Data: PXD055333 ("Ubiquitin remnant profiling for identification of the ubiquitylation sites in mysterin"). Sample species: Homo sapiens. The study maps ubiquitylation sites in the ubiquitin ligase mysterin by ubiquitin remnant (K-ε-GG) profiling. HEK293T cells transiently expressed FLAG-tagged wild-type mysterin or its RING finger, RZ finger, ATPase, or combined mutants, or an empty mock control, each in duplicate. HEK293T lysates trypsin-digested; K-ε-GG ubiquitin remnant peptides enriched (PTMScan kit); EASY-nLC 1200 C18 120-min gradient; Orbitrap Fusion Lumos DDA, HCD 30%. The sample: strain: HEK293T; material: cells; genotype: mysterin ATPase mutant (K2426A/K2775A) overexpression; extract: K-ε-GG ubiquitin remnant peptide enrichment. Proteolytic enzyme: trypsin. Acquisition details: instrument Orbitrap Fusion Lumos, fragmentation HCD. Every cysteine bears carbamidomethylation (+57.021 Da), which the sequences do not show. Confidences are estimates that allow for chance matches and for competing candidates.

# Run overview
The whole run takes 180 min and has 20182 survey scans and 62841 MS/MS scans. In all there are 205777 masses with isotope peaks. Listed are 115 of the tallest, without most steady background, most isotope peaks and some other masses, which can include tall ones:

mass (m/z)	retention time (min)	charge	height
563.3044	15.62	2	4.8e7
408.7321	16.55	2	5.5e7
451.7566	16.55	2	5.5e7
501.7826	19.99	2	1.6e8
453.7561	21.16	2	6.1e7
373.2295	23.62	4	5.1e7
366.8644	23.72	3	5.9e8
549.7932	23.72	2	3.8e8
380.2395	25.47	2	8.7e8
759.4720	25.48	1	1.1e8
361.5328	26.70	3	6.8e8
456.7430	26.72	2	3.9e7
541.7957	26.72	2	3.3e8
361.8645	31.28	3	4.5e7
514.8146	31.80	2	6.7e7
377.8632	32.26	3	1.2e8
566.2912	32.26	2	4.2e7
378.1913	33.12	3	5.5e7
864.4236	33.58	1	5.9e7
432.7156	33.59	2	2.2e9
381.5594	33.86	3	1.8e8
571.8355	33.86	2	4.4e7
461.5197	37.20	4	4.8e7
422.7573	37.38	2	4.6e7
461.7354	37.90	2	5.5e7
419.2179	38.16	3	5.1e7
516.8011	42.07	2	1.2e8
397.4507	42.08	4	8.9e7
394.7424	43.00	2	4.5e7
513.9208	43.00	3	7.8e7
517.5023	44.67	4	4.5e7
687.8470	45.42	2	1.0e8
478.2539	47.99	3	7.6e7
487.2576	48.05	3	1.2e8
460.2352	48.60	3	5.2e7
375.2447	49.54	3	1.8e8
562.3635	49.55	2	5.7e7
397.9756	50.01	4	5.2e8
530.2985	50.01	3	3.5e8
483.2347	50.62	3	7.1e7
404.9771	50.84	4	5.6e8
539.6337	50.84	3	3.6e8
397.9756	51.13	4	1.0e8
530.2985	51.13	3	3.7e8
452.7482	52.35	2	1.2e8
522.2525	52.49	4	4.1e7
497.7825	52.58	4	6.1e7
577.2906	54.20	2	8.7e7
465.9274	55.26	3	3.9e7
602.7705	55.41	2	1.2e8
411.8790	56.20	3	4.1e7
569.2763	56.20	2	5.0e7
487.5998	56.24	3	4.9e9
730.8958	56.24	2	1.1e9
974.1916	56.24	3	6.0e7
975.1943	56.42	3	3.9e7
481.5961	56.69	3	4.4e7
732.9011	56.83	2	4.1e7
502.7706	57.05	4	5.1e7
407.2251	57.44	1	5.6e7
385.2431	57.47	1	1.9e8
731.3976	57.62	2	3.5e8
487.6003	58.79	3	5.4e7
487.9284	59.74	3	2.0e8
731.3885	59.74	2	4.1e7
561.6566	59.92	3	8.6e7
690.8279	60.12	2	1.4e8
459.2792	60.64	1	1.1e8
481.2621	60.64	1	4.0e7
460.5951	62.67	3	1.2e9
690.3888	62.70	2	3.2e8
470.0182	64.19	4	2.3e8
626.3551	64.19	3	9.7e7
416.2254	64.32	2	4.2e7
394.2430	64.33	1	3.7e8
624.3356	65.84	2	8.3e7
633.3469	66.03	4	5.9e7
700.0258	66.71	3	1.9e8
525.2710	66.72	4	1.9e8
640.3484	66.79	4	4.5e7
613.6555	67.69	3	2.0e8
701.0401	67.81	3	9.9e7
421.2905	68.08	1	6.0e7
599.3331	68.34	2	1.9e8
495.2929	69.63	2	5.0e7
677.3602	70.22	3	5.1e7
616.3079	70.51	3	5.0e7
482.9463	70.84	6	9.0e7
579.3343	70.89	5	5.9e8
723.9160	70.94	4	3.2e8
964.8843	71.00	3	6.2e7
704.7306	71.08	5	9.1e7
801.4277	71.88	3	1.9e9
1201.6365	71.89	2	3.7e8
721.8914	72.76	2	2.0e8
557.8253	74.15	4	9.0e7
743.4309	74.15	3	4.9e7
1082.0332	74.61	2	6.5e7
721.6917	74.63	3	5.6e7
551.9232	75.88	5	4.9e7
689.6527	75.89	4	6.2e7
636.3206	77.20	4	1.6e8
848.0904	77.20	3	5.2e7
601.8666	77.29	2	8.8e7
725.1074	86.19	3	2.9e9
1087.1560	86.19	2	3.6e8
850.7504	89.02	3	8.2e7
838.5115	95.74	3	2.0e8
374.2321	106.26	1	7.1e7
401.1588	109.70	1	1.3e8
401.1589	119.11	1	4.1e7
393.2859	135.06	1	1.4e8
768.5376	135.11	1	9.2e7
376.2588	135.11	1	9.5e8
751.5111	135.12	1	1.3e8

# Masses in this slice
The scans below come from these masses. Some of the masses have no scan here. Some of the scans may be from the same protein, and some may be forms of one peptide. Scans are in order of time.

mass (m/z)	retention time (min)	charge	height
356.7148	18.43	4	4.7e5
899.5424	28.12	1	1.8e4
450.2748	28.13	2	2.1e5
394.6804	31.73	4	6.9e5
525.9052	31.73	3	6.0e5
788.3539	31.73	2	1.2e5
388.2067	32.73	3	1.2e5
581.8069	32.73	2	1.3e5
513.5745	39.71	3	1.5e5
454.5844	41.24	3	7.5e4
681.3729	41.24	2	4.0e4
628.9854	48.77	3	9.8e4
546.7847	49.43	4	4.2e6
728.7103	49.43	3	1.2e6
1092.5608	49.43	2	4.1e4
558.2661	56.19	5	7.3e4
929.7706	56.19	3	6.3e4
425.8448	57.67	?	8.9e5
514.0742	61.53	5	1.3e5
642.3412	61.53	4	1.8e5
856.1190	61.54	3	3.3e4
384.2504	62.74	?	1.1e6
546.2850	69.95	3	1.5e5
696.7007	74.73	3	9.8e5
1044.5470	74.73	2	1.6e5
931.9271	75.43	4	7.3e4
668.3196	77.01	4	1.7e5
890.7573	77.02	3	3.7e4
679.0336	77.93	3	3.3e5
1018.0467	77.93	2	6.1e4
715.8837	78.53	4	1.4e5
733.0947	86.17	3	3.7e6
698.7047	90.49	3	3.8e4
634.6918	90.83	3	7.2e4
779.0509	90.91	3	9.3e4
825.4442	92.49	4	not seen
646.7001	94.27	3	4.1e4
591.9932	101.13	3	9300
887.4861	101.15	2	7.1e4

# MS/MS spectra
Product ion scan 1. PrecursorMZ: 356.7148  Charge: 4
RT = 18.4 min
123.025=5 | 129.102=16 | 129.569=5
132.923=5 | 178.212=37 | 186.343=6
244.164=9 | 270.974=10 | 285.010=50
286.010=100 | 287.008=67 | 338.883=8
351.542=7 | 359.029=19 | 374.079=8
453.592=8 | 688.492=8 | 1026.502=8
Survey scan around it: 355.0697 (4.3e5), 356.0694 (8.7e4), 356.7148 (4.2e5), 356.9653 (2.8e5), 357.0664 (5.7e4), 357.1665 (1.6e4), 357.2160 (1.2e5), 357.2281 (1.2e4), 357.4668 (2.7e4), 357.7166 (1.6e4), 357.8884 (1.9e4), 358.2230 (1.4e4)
Candidate: KKQAPEK[+114.0429]QKPK - 0.15 / KK[+114.0429]QAPEKQKPK - 0.15 / K[+114.0429]KQAPEKQKPK - 0.15 / KKQAPEKQK[+114.0429]PK - 0.10 / other - 0.45
From: Uncharacterized protein C16orf78 (C16orf78, Q8WTQ4), if the peptide is right
Peak annotations for the first candidate: b2++ (129.10) | y2 (244.16)

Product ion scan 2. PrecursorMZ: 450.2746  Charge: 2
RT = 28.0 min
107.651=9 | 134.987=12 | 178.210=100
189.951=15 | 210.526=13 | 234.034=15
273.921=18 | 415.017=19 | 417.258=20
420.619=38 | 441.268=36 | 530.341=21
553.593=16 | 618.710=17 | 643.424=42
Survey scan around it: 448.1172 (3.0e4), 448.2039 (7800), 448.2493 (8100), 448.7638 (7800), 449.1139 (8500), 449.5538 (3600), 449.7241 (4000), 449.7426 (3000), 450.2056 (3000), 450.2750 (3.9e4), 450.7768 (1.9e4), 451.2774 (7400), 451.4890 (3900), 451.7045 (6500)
Candidate: ANALIK[+114.0429]R - 0.95
From: Mitochondrial import receptor subunit TOM70 (TOMM70, O94826)
Peak annotations: y2 (417.26) | prec-H2O++ (441.27) | y3 (530.34) | y4 (643.42)

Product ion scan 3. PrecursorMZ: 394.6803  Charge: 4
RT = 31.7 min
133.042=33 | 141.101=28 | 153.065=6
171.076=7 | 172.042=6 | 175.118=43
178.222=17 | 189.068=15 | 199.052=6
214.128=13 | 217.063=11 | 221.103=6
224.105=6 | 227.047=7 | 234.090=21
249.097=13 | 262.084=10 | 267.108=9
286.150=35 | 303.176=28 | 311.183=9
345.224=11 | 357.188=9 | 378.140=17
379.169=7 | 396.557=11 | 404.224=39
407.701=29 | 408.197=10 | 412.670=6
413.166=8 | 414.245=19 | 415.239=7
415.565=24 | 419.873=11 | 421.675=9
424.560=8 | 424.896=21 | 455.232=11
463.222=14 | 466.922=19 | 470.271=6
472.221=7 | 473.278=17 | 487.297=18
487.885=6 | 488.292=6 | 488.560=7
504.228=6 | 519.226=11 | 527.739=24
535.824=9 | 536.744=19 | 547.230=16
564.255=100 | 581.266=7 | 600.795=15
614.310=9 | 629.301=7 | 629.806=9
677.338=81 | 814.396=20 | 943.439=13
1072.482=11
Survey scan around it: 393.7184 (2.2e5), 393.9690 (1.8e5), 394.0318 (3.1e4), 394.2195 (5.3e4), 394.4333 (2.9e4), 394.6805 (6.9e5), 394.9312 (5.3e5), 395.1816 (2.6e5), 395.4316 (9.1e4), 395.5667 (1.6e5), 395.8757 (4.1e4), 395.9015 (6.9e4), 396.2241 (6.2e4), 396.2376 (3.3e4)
Candidate: CTK[+114.0429]EEHLCTQR - 0.99
From: Isoform 2 of Tropomyosin alpha-3 chain (TPM3, P06753-2)
Peak annotations: a1 (133.04) | y1 (175.12) | a2 (234.09) | int(EH-H2O) (249.10) | b2 (262.08) | int(EH) (267.11) | y2-NH3 (286.15) | y2 (303.18) | y3 (404.22) | y6++ (407.70) | y7-H2O++ (463.22) | y7++ (472.22) | y8-H2O++ (527.74) | y8++ (536.74) | y4-NH3 (547.23) | y4 (564.26) | y5 (677.34) | y6 (814.40) | y7 (943.44) | y8 (1072.48)

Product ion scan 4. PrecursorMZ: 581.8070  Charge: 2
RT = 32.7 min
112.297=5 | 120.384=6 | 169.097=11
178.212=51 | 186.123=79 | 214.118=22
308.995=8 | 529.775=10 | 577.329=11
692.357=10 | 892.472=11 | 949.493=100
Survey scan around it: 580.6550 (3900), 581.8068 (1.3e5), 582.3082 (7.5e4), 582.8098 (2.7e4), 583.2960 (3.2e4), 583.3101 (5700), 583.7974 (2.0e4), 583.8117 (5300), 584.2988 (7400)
Candidate: NVGSLDK[+114.0429]TSK - 0.85 / other - 0.15
From: Iron-sulfur cluster assembly enzyme ISCU (ISCU, Q9H1K1)
Peak annotations: a2 (186.12) | b2 (214.12) | y4 (577.33) | y5 (692.36) | y7 (892.47) | y8 (949.49)

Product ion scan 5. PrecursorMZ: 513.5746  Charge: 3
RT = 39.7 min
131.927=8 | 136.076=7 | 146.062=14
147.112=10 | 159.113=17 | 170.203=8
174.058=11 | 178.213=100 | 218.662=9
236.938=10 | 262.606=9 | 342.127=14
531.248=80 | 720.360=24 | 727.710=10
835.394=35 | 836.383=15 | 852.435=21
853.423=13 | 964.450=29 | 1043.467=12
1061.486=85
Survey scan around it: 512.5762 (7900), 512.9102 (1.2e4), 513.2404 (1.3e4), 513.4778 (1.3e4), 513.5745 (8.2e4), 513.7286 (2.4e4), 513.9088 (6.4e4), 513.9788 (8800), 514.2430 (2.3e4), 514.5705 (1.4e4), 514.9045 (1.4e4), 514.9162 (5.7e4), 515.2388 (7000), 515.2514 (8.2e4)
Candidate: VSGSFPEDSSK[+114.0429]ER - 0.90
From: Syntaxin-7 (STX7, O15400)
Peak annotations: a2 (159.11) | y8++ (531.25) | y5 (720.36) | y6 (835.39) | y7 (964.45) | y8-H2O (1043.47) | y8 (1061.49)

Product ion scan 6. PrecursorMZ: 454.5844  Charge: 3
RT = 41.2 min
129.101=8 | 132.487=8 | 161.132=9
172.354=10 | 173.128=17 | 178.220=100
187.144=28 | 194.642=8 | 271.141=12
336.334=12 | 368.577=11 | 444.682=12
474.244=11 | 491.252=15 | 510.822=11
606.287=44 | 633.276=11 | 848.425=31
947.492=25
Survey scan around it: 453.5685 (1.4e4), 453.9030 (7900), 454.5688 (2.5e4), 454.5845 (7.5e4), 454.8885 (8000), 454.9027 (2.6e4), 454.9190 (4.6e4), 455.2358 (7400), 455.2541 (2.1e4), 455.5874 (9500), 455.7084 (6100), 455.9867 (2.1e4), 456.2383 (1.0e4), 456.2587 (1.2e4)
Candidate: ITSIVK[+114.0429]DSSAAR - 0.90
From: Syntenin-1 (SDCBP, O00560)
Peak annotations: a2 (187.14) | y8++ (474.24) | y5 (491.25) | y6 (606.29) | y7 (848.43) | y8 (947.49)

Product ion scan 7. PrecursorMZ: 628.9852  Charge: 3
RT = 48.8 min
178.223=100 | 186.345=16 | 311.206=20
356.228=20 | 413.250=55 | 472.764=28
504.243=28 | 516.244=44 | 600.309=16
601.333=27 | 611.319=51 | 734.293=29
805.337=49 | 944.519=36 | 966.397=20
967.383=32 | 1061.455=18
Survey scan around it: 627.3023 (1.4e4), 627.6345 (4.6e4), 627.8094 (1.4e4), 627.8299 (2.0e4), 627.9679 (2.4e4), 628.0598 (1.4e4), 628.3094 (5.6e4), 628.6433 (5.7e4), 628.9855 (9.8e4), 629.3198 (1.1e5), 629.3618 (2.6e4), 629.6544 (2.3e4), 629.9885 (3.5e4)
Candidate: K[+114.0429]IQVLQQQADDAEER - 0.90
From: Isoform 2 of Tropomyosin alpha-3 chain (TPM3, P06753-2) (or a close relative)
Peak annotations: b2 (356.23) | y4 (504.24) | y6 (734.29) | y7 (805.34) | y9 (1061.46)

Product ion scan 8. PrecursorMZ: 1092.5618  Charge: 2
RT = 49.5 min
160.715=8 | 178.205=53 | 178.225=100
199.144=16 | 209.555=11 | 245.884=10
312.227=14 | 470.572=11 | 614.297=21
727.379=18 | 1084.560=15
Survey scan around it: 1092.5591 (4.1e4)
Candidate: VVIFQQEQENK[+114.0429]IQSHSR - 0.90
From: Serine/threonine-protein phosphatase 2A 55 kDa regulatory subunit B alpha isoform (PPP2R2A, P63151)
Peak annotations: b2 (199.14) | b3 (312.23) | y5 (614.30) | y6 (727.38)

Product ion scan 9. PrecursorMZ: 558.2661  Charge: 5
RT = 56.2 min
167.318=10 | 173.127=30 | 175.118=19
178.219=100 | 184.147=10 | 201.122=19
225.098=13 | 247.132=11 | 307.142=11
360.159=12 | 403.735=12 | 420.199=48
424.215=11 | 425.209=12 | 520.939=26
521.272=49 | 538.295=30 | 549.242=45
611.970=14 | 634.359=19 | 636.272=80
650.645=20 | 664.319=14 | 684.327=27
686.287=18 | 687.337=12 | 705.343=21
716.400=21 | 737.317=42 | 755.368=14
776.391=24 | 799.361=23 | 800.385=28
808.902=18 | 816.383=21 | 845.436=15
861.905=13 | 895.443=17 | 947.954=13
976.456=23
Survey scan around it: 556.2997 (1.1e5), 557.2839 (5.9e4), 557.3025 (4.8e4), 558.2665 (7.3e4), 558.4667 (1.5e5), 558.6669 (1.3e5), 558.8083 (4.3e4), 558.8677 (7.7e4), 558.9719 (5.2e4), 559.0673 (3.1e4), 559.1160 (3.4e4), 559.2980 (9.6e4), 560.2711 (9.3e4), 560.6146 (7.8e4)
Candidate: SLSHLPLHSSK[+114.0429]EDAYDGVTSENMR - 0.90
From: Transmembrane protein 106B (TMEM106B, Q9NUM4)
Peak annotations: a2 (173.13) | y1 (175.12) | b2 (201.12) | int(SH) (225.10) | y6-H2O++ (360.16) | y3 (420.20) | b4 (425.21) | b10-H2O++ (521.27) | b5 (538.30) | y4 (549.24) | y5 (636.27) | b18+++ (684.33) | y6 (737.32) | b14-NH3++ (800.39) | b14++ (808.90) | b16++ (947.95) | b17++ (976.46)

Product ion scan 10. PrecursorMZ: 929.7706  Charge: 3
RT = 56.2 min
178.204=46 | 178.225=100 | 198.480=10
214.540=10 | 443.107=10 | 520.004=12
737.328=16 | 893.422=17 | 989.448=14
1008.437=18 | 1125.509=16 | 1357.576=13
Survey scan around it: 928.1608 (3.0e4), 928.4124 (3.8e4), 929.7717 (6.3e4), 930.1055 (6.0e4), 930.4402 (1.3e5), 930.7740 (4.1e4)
Candidate: SLSHLPLHSSK[+114.0429]EDAYDGVTSENMR - 0.60 / other - 0.40
From: Transmembrane protein 106B (TMEM106B, Q9NUM4), if the peptide is right
Peak annotations: y6 (737.33) | y8 (893.42) | y9 (1008.44) | y19++ (1125.51) | y12 (1357.58)

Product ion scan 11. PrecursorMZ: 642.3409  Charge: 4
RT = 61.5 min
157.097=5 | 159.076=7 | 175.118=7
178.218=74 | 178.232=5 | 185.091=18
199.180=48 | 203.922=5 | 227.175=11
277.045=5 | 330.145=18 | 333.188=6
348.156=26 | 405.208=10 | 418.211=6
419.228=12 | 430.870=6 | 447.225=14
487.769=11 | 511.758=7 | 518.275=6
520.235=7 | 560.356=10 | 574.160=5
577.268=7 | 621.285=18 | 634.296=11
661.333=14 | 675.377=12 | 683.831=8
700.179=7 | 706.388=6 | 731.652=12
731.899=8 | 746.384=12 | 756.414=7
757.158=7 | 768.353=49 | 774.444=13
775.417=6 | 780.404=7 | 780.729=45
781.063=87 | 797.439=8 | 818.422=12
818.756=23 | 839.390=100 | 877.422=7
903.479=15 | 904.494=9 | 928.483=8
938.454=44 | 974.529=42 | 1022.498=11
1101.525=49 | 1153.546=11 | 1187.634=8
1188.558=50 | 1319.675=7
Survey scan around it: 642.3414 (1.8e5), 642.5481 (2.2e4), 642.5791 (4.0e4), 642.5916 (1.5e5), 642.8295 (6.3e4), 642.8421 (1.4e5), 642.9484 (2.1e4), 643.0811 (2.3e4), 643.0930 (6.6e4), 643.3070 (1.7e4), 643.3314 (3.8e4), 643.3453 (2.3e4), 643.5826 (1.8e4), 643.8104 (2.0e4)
Candidate: IIGAK[+114.0429]DHASIQMNVAEVDKVTGR - 0.99
From: Small ribosomal subunit protein eS21 (RPS21, P63220)
Peak annotations: y1 (175.12) | a2 (199.18) | b2 (227.18) | y3 (333.19) | y9++ (487.77) | y5 (560.36) | y6 (675.38) | y7 (774.44) | y14++ (780.40) | y21+++ (780.73) | y21+++ 13C (781.06) | y22+++ (818.42) | y22+++ 13C (818.76) | y8 (903.48) | y9 (974.53) | y11 (1187.63)

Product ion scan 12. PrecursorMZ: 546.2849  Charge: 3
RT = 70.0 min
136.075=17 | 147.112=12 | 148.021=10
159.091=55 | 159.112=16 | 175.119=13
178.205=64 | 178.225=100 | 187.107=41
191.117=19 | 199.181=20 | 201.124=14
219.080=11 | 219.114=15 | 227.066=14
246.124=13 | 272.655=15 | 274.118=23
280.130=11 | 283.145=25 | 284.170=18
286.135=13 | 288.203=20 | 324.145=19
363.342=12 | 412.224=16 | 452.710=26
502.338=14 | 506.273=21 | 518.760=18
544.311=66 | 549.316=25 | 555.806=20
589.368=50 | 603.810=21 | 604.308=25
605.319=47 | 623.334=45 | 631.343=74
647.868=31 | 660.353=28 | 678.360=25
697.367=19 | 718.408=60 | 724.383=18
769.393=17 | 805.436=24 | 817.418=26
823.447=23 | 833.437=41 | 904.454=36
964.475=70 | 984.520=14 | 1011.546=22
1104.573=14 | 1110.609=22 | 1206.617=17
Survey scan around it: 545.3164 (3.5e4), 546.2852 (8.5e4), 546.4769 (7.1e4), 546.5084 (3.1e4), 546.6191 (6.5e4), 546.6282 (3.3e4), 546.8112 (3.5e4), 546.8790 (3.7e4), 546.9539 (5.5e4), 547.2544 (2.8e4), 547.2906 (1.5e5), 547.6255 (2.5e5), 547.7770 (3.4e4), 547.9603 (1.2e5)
Candidate: VSMLK[+114.0429]MDESTLLR - 0.99
From: TraB domain-containing protein (TRABD, Q9H4I3)
Peak annotations: a2 (159.11) | y1 (175.12) | b2 (187.11) | y2 (288.20) | y4 (502.34) | y5 (589.37) | y9++ (603.81) | y9++ 13C (604.31) | y10++ (660.35) | y6 (718.41) | y12++ (769.39) | y7 (833.44) | y8 (964.48) | y9 (1206.62)

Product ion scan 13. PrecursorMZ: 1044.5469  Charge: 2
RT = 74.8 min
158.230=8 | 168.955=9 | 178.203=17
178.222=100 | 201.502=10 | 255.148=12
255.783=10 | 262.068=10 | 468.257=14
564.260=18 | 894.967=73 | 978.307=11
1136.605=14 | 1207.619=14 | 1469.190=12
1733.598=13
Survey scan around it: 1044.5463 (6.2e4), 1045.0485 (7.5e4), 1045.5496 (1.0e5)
Candidate: WLPQK[+114.0429]NAAQFLLSTNDK - 0.90
From: Serine/threonine-protein phosphatase 2A 55 kDa regulatory subunit B alpha isoform (PPP2R2A, P63151)
Peak annotations: int(PQK[+114.0429]) (468.26) | y5 (564.26) | y15++ (894.97) | y10 (1136.61) | y11 (1207.62)

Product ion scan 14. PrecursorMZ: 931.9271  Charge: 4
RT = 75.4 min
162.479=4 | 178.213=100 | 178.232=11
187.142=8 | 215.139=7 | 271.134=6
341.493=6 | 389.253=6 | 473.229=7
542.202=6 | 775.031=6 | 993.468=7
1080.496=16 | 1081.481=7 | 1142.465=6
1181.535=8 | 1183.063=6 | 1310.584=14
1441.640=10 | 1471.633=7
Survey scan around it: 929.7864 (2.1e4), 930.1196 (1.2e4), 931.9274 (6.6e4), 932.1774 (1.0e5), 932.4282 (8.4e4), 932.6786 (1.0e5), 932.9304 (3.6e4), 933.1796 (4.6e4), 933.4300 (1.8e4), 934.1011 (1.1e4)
Candidate: LTEELQTVEN[+0.9840]GYHDNPTLEVMETSSEMQEK[+114.0429]K - 0.70 / LTEELQTVENGYHDN[+0.9840]PTLEVMETSSEMQEK[+114.0429]K - 0.15 / other - 0.15
From: Podocalyxin (PODXL, O00592)
Peak annotations for the first candidate: a2 (187.14) | b2 (215.14) | y2 (389.25) | b4 (473.23) | y7 (993.47) | y8 (1080.50) | y9 (1181.54) | y10 (1310.58) | y11 (1441.64)

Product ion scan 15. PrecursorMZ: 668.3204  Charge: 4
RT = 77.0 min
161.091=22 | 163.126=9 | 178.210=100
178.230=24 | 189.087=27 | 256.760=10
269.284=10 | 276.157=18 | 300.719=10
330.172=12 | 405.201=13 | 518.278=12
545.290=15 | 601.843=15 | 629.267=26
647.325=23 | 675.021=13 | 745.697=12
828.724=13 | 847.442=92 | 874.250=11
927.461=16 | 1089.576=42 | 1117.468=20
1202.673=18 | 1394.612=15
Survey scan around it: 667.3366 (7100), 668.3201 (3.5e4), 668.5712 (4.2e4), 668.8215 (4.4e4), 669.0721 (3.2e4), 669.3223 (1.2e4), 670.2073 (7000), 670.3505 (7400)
Candidate: STFQSHEPEFDYLK[+114.0429]SLEIEEK - 0.90
From: Serine/threonine-protein phosphatase 2A 55 kDa regulatory subunit B alpha isoform (PPP2R2A, P63151) (or a close relative)
Peak annotations: a2 (161.09) | b2 (189.09) | y2 (276.16) | y3 (405.20) | y4 (518.28) | y8++ (545.29) | y9++ (601.84) | y5 (647.33) | y7 (847.44) | y14++ (927.46) | y8 (1089.58) | y9 (1202.67)

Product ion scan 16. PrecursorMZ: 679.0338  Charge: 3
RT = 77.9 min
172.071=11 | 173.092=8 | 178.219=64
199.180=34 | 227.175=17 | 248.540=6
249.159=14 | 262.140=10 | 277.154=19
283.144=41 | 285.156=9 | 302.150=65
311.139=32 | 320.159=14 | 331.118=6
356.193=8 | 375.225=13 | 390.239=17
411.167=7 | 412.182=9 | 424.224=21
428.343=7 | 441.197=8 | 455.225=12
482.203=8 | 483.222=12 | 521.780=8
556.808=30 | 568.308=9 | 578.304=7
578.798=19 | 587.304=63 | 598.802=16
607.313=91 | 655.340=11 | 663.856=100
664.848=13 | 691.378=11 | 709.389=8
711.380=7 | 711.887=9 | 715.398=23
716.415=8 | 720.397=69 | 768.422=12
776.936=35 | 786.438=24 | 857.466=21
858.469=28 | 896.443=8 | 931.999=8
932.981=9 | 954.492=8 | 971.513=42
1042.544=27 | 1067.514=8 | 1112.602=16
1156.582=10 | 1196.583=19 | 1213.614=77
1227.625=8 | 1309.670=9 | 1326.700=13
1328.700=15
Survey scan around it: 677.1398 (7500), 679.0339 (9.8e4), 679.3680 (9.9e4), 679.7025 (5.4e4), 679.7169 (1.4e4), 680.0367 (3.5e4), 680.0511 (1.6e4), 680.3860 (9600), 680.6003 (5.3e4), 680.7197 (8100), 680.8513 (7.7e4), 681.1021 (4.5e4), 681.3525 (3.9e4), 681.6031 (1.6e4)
Candidate: ATFYLLIGNANAAKPDLDK - 0.99
From: Mitochondrial import receptor subunit TOM70 (TOMM70, O94826)
Peak annotations: int(GN) (172.07) | b2 (173.09) | int(LL-CO) (199.18) | int(LL) (227.18) | int(YL-CO) (249.16) | y2 (262.14) | int(YL) (277.15) | int(FY-CO) (283.14) | int(IGN) (285.16) | b3-H2O (302.15) | int(FY) (311.14) | b3 (320.16) | int(IGNA) (356.19) | y3 (375.23) | int(YLL) (390.24) | int(FYL) (424.22) | int(PDLD) (441.20) | a4 (455.23) | b4 (483.22) | y10++ (521.78) | b5-H2O (578.30) | y11++ (578.80) | y5 (587.30) | y12-NH3++ (598.80) | y12++ (607.31) | y13-NH3++ (655.34) | y13++ (663.86) | b6-H2O (691.38) | b6 (709.39) | y14-H2O++ (711.38) | y14-NH3++ (711.89) | y6 (715.40) | y14++ (720.40) | y7-H2O (768.42) | y15++ (776.94) | y7 (786.44) | y8 (857.47) | y16++ (858.47) | y17++ (932.00) | y9-NH3 (954.49) | y9 (971.51) | y10 (1042.54) | y11 (1156.58) | y12-NH3 (1196.58) | y12 (1213.61) | y13-NH3 (1309.67) | y13 (1326.70)

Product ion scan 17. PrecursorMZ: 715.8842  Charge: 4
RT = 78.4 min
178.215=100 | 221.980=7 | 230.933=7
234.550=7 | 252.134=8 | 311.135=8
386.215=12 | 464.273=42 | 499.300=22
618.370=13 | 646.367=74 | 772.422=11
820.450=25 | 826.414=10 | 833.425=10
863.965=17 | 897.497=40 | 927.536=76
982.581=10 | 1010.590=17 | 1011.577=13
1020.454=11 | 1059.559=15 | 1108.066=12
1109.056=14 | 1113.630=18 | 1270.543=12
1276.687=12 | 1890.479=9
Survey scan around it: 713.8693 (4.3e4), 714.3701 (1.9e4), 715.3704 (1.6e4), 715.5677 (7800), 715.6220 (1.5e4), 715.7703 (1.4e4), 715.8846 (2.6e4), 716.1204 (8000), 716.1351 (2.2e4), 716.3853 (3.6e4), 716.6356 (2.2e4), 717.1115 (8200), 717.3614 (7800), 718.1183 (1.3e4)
Candidate: not identified

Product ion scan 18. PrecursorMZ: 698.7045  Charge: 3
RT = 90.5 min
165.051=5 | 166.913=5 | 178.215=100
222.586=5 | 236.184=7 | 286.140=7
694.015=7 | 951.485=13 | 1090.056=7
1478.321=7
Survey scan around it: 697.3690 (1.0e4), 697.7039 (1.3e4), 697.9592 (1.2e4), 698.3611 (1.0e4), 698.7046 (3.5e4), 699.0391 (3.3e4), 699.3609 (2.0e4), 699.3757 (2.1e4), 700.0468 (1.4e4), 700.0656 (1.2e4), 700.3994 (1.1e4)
Candidate: GDLFGK[+114.0429]ALNLNTDFVSLR - 0.60 / other - 0.40
From: Zinc finger protein 1 homolog (ZFP1, Q6P2D0), if the peptide is right
Peak annotations: b3 (286.14) | y8 (951.49)

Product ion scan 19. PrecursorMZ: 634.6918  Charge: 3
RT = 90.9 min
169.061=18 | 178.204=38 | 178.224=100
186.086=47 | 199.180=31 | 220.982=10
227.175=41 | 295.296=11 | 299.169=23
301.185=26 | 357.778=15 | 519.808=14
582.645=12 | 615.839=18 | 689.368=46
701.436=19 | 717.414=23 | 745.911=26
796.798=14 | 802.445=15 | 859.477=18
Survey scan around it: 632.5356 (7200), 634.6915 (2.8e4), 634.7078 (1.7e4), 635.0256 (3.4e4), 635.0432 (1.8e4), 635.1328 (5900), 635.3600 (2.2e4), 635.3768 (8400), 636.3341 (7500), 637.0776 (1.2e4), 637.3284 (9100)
Candidate: GQLLIFGATNWDLIGRK - 0.90
From: Protein RCC2 (RCC2, Q9P258)
Peak annotations: b2-NH3 (169.06) | b2 (186.09) | b3 (299.17) | y11++ (615.84) | y12++ (689.37) | y6 (701.44) | y13++ (745.91) | y14++ (802.45)

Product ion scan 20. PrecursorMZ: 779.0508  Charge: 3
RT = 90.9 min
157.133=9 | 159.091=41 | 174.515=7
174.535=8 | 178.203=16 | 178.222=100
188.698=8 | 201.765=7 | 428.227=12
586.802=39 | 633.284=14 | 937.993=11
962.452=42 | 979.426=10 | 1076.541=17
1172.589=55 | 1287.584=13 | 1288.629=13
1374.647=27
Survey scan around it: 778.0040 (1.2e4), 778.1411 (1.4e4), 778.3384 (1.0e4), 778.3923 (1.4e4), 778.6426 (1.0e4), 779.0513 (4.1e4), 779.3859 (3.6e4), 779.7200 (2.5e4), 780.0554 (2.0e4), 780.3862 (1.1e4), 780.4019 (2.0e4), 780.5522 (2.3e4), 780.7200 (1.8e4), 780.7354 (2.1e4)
Candidate: LAWGLCFLSDPISK[+114.0429]DDVER - 0.90
From: TraB domain-containing protein (TRABD, Q9H4I3)
Peak annotations: a2 (157.13) | imm. W (159.09) | b4 (428.23) | y9++ (586.80) | y5 (633.28) | y7 (962.45) | y9 (1172.59) | y11 (1374.65)

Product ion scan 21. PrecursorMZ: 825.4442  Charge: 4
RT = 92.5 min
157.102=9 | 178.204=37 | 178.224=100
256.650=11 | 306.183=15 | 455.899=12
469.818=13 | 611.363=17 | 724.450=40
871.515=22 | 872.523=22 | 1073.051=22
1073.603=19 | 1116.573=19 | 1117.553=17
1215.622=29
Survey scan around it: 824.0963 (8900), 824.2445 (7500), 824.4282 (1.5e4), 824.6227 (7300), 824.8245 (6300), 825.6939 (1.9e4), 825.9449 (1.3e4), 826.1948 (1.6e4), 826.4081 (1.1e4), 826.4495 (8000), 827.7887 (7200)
Candidate: RLNQVIFPVSYNDK[+114.0429]FYKDVLEVGELAK - 0.20 / RLNQVIFPVSYNDKFYK[+114.0429]DVLEVGELAK - 0.20 / RLNQVIFPVSYNDKFYKDVLEVGELAK[+114.0429] - 0.15 / other - 0.45
From: N-alpha-acetyltransferase 50 (NAA50, Q9GZZ1), if the peptide is right
Peak annotations for the first candidate: b4++ (256.65) | b5++ (306.18) | b5 (611.36) | b6 (724.45) | b7 (871.52) | b7 13C (872.52) | y17++ (1073.05) | y18++ (1116.57)

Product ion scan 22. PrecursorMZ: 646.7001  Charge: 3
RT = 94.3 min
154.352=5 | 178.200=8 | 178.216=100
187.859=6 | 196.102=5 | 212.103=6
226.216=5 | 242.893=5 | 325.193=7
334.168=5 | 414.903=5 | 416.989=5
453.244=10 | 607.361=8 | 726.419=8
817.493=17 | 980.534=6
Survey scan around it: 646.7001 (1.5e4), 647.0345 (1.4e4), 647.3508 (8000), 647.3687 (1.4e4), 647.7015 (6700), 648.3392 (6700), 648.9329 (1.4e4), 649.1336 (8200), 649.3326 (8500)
Candidate: LFK[+114.0429]DQLVYPLLAFTR - 0.60 / other - 0.40
From: F-box only protein 7 (FBXO7, Q9Y3I1), if the peptide is right
Peak annotations: y5 (607.36) | y7 (817.49)

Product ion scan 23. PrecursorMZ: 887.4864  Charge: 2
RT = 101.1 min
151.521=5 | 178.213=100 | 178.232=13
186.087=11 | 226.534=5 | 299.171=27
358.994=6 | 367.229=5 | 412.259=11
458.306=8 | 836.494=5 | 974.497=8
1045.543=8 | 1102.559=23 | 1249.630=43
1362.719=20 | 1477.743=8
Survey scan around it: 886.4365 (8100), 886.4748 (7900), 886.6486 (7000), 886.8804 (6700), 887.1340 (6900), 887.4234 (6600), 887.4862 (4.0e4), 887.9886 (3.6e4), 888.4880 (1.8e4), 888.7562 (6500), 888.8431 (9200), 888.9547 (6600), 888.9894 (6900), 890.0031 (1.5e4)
Candidate: GQLLIFGATNWDLIGR - 0.99
From: Protein RCC2 (RCC2, Q9P258)
Peak annotations: b2 (186.09) | b3 (299.17) | b4 (412.26) | y4 (458.31) | y8 (974.50) | y9 (1045.54) | y10 (1102.56) | y11 (1249.63) | y12 (1362.72)

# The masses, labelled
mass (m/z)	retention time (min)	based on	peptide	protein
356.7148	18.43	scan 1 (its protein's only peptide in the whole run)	KKQAPEK[+114.0429]QKPK (only a guess)	C16orf78, if the peptide is right (rests on one peptide)
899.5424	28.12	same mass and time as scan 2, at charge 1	ANALIK[+114.0429]R	TOMM70
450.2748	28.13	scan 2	ANALIK[+114.0429]R	TOMM70
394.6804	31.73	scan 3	CTK[+114.0429]EEHLCTQR	TPM3
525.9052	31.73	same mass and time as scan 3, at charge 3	CTK[+114.0429]EEHLCTQR	TPM3
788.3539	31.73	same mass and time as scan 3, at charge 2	CTK[+114.0429]EEHLCTQR	TPM3
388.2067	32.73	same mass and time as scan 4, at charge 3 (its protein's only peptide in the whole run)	NVGSLDK[+114.0429]TSK	ISCU (rests on one peptide)
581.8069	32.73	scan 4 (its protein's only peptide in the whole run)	NVGSLDK[+114.0429]TSK	ISCU (rests on one peptide)
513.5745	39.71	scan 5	VSGSFPEDSSK[+114.0429]ER	STX7
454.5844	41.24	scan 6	ITSIVK[+114.0429]DSSAAR	SDCBP
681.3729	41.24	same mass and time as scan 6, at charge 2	ITSIVK[+114.0429]DSSAAR	SDCBP
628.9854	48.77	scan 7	K[+114.0429]IQVLQQQADDAEER	TPM3 (or a close relative)
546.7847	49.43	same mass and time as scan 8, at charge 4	VVIFQQEQENK[+114.0429]IQSHSR	PPP2R2A
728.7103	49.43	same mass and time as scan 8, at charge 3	VVIFQQEQENK[+114.0429]IQSHSR	PPP2R2A
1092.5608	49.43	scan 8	VVIFQQEQENK[+114.0429]IQSHSR	PPP2R2A
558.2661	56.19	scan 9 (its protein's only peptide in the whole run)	SLSHLPLHSSK[+114.0429]EDAYDGVTSENMR	TMEM106B (rests on one peptide)
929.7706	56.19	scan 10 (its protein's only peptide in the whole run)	SLSHLPLHSSK[+114.0429]EDAYDGVTSENMR (uncertain)	TMEM106B, if the peptide is right (rests on one peptide)
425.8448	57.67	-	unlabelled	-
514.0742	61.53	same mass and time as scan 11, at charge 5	IIGAK[+114.0429]DHASIQMNVAEVDKVTGR	RPS21
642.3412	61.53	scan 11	IIGAK[+114.0429]DHASIQMNVAEVDKVTGR	RPS21
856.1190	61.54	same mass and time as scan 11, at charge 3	IIGAK[+114.0429]DHASIQMNVAEVDKVTGR	RPS21
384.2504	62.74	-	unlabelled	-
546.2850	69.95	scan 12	VSMLK[+114.0429]MDESTLLR	TRABD
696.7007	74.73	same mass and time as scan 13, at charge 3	WLPQK[+114.0429]NAAQFLLSTNDK	PPP2R2A
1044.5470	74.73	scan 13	WLPQK[+114.0429]NAAQFLLSTNDK	PPP2R2A
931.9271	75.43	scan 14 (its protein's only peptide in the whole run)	LTEELQTVEN[+0.9840]GYHDNPTLEVMETSSEMQEK[+114.0429]K (uncertain)	PODXL (rests on one peptide)
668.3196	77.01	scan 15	STFQSHEPEFDYLK[+114.0429]SLEIEEK	PPP2R2A (or a close relative)
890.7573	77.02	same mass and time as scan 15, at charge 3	STFQSHEPEFDYLK[+114.0429]SLEIEEK	PPP2R2A (or a close relative)
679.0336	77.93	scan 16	ATFYLLIGNANAAKPDLDK	TOMM70
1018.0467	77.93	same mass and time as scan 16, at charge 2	ATFYLLIGNANAAKPDLDK	TOMM70
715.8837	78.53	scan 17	unlabelled	-
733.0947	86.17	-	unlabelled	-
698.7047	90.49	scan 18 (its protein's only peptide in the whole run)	GDLFGK[+114.0429]ALNLNTDFVSLR (uncertain)	ZFP1, if the peptide is right (rests on one peptide)
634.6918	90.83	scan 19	GQLLIFGATNWDLIGRK	RCC2
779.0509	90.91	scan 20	LAWGLCFLSDPISK[+114.0429]DDVER	TRABD
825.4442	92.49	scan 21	RLNQVIFPVSYNDK[+114.0429]FYKDVLEVGELAK (only a guess)	NAA50, if the peptide is right
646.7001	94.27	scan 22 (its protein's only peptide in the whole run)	LFK[+114.0429]DQLVYPLLAFTR (uncertain)	FBXO7, if the peptide is right (rests on one peptide)
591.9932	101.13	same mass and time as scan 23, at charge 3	GQLLIFGATNWDLIGR	RCC2
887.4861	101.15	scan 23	GQLLIFGATNWDLIGR	RCC2

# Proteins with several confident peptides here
- Scans 2 and 16: 2 peptides of Mitochondrial import receptor subunit TOM70 (TOMM70, O94826). These scans cover residues 336-354 and 367-373 of its 608 residues.
- Scans 3 and 7: 2 peptides of Isoform 2 of Tropomyosin alpha-3 chain (TPM3, P06753-2). These scans cover residues 13-27 and 226-236 of its 248 residues. 1 of the peptides could also come from a close relative.
- Scans 8, 13 and 15: 3 peptides of Serine/threonine-protein phosphatase 2A 55 kDa regulatory subunit B alpha isoform (PPP2R2A, P63151). These scans cover residues 52-68, 75-95 and 101-117 of its 447 residues. 1 of the peptides could also come from a close relative.
- Scans 12 and 20: 2 peptides of TraB domain-containing protein (TRABD, Q9H4I3). These scans cover residues 112-124 and 212-230 of its 376 residues.
- Scans 19 and 23: 2 peptides of Protein RCC2 (RCC2, Q9P258). These scans cover residues 104-120 of its 522 residues.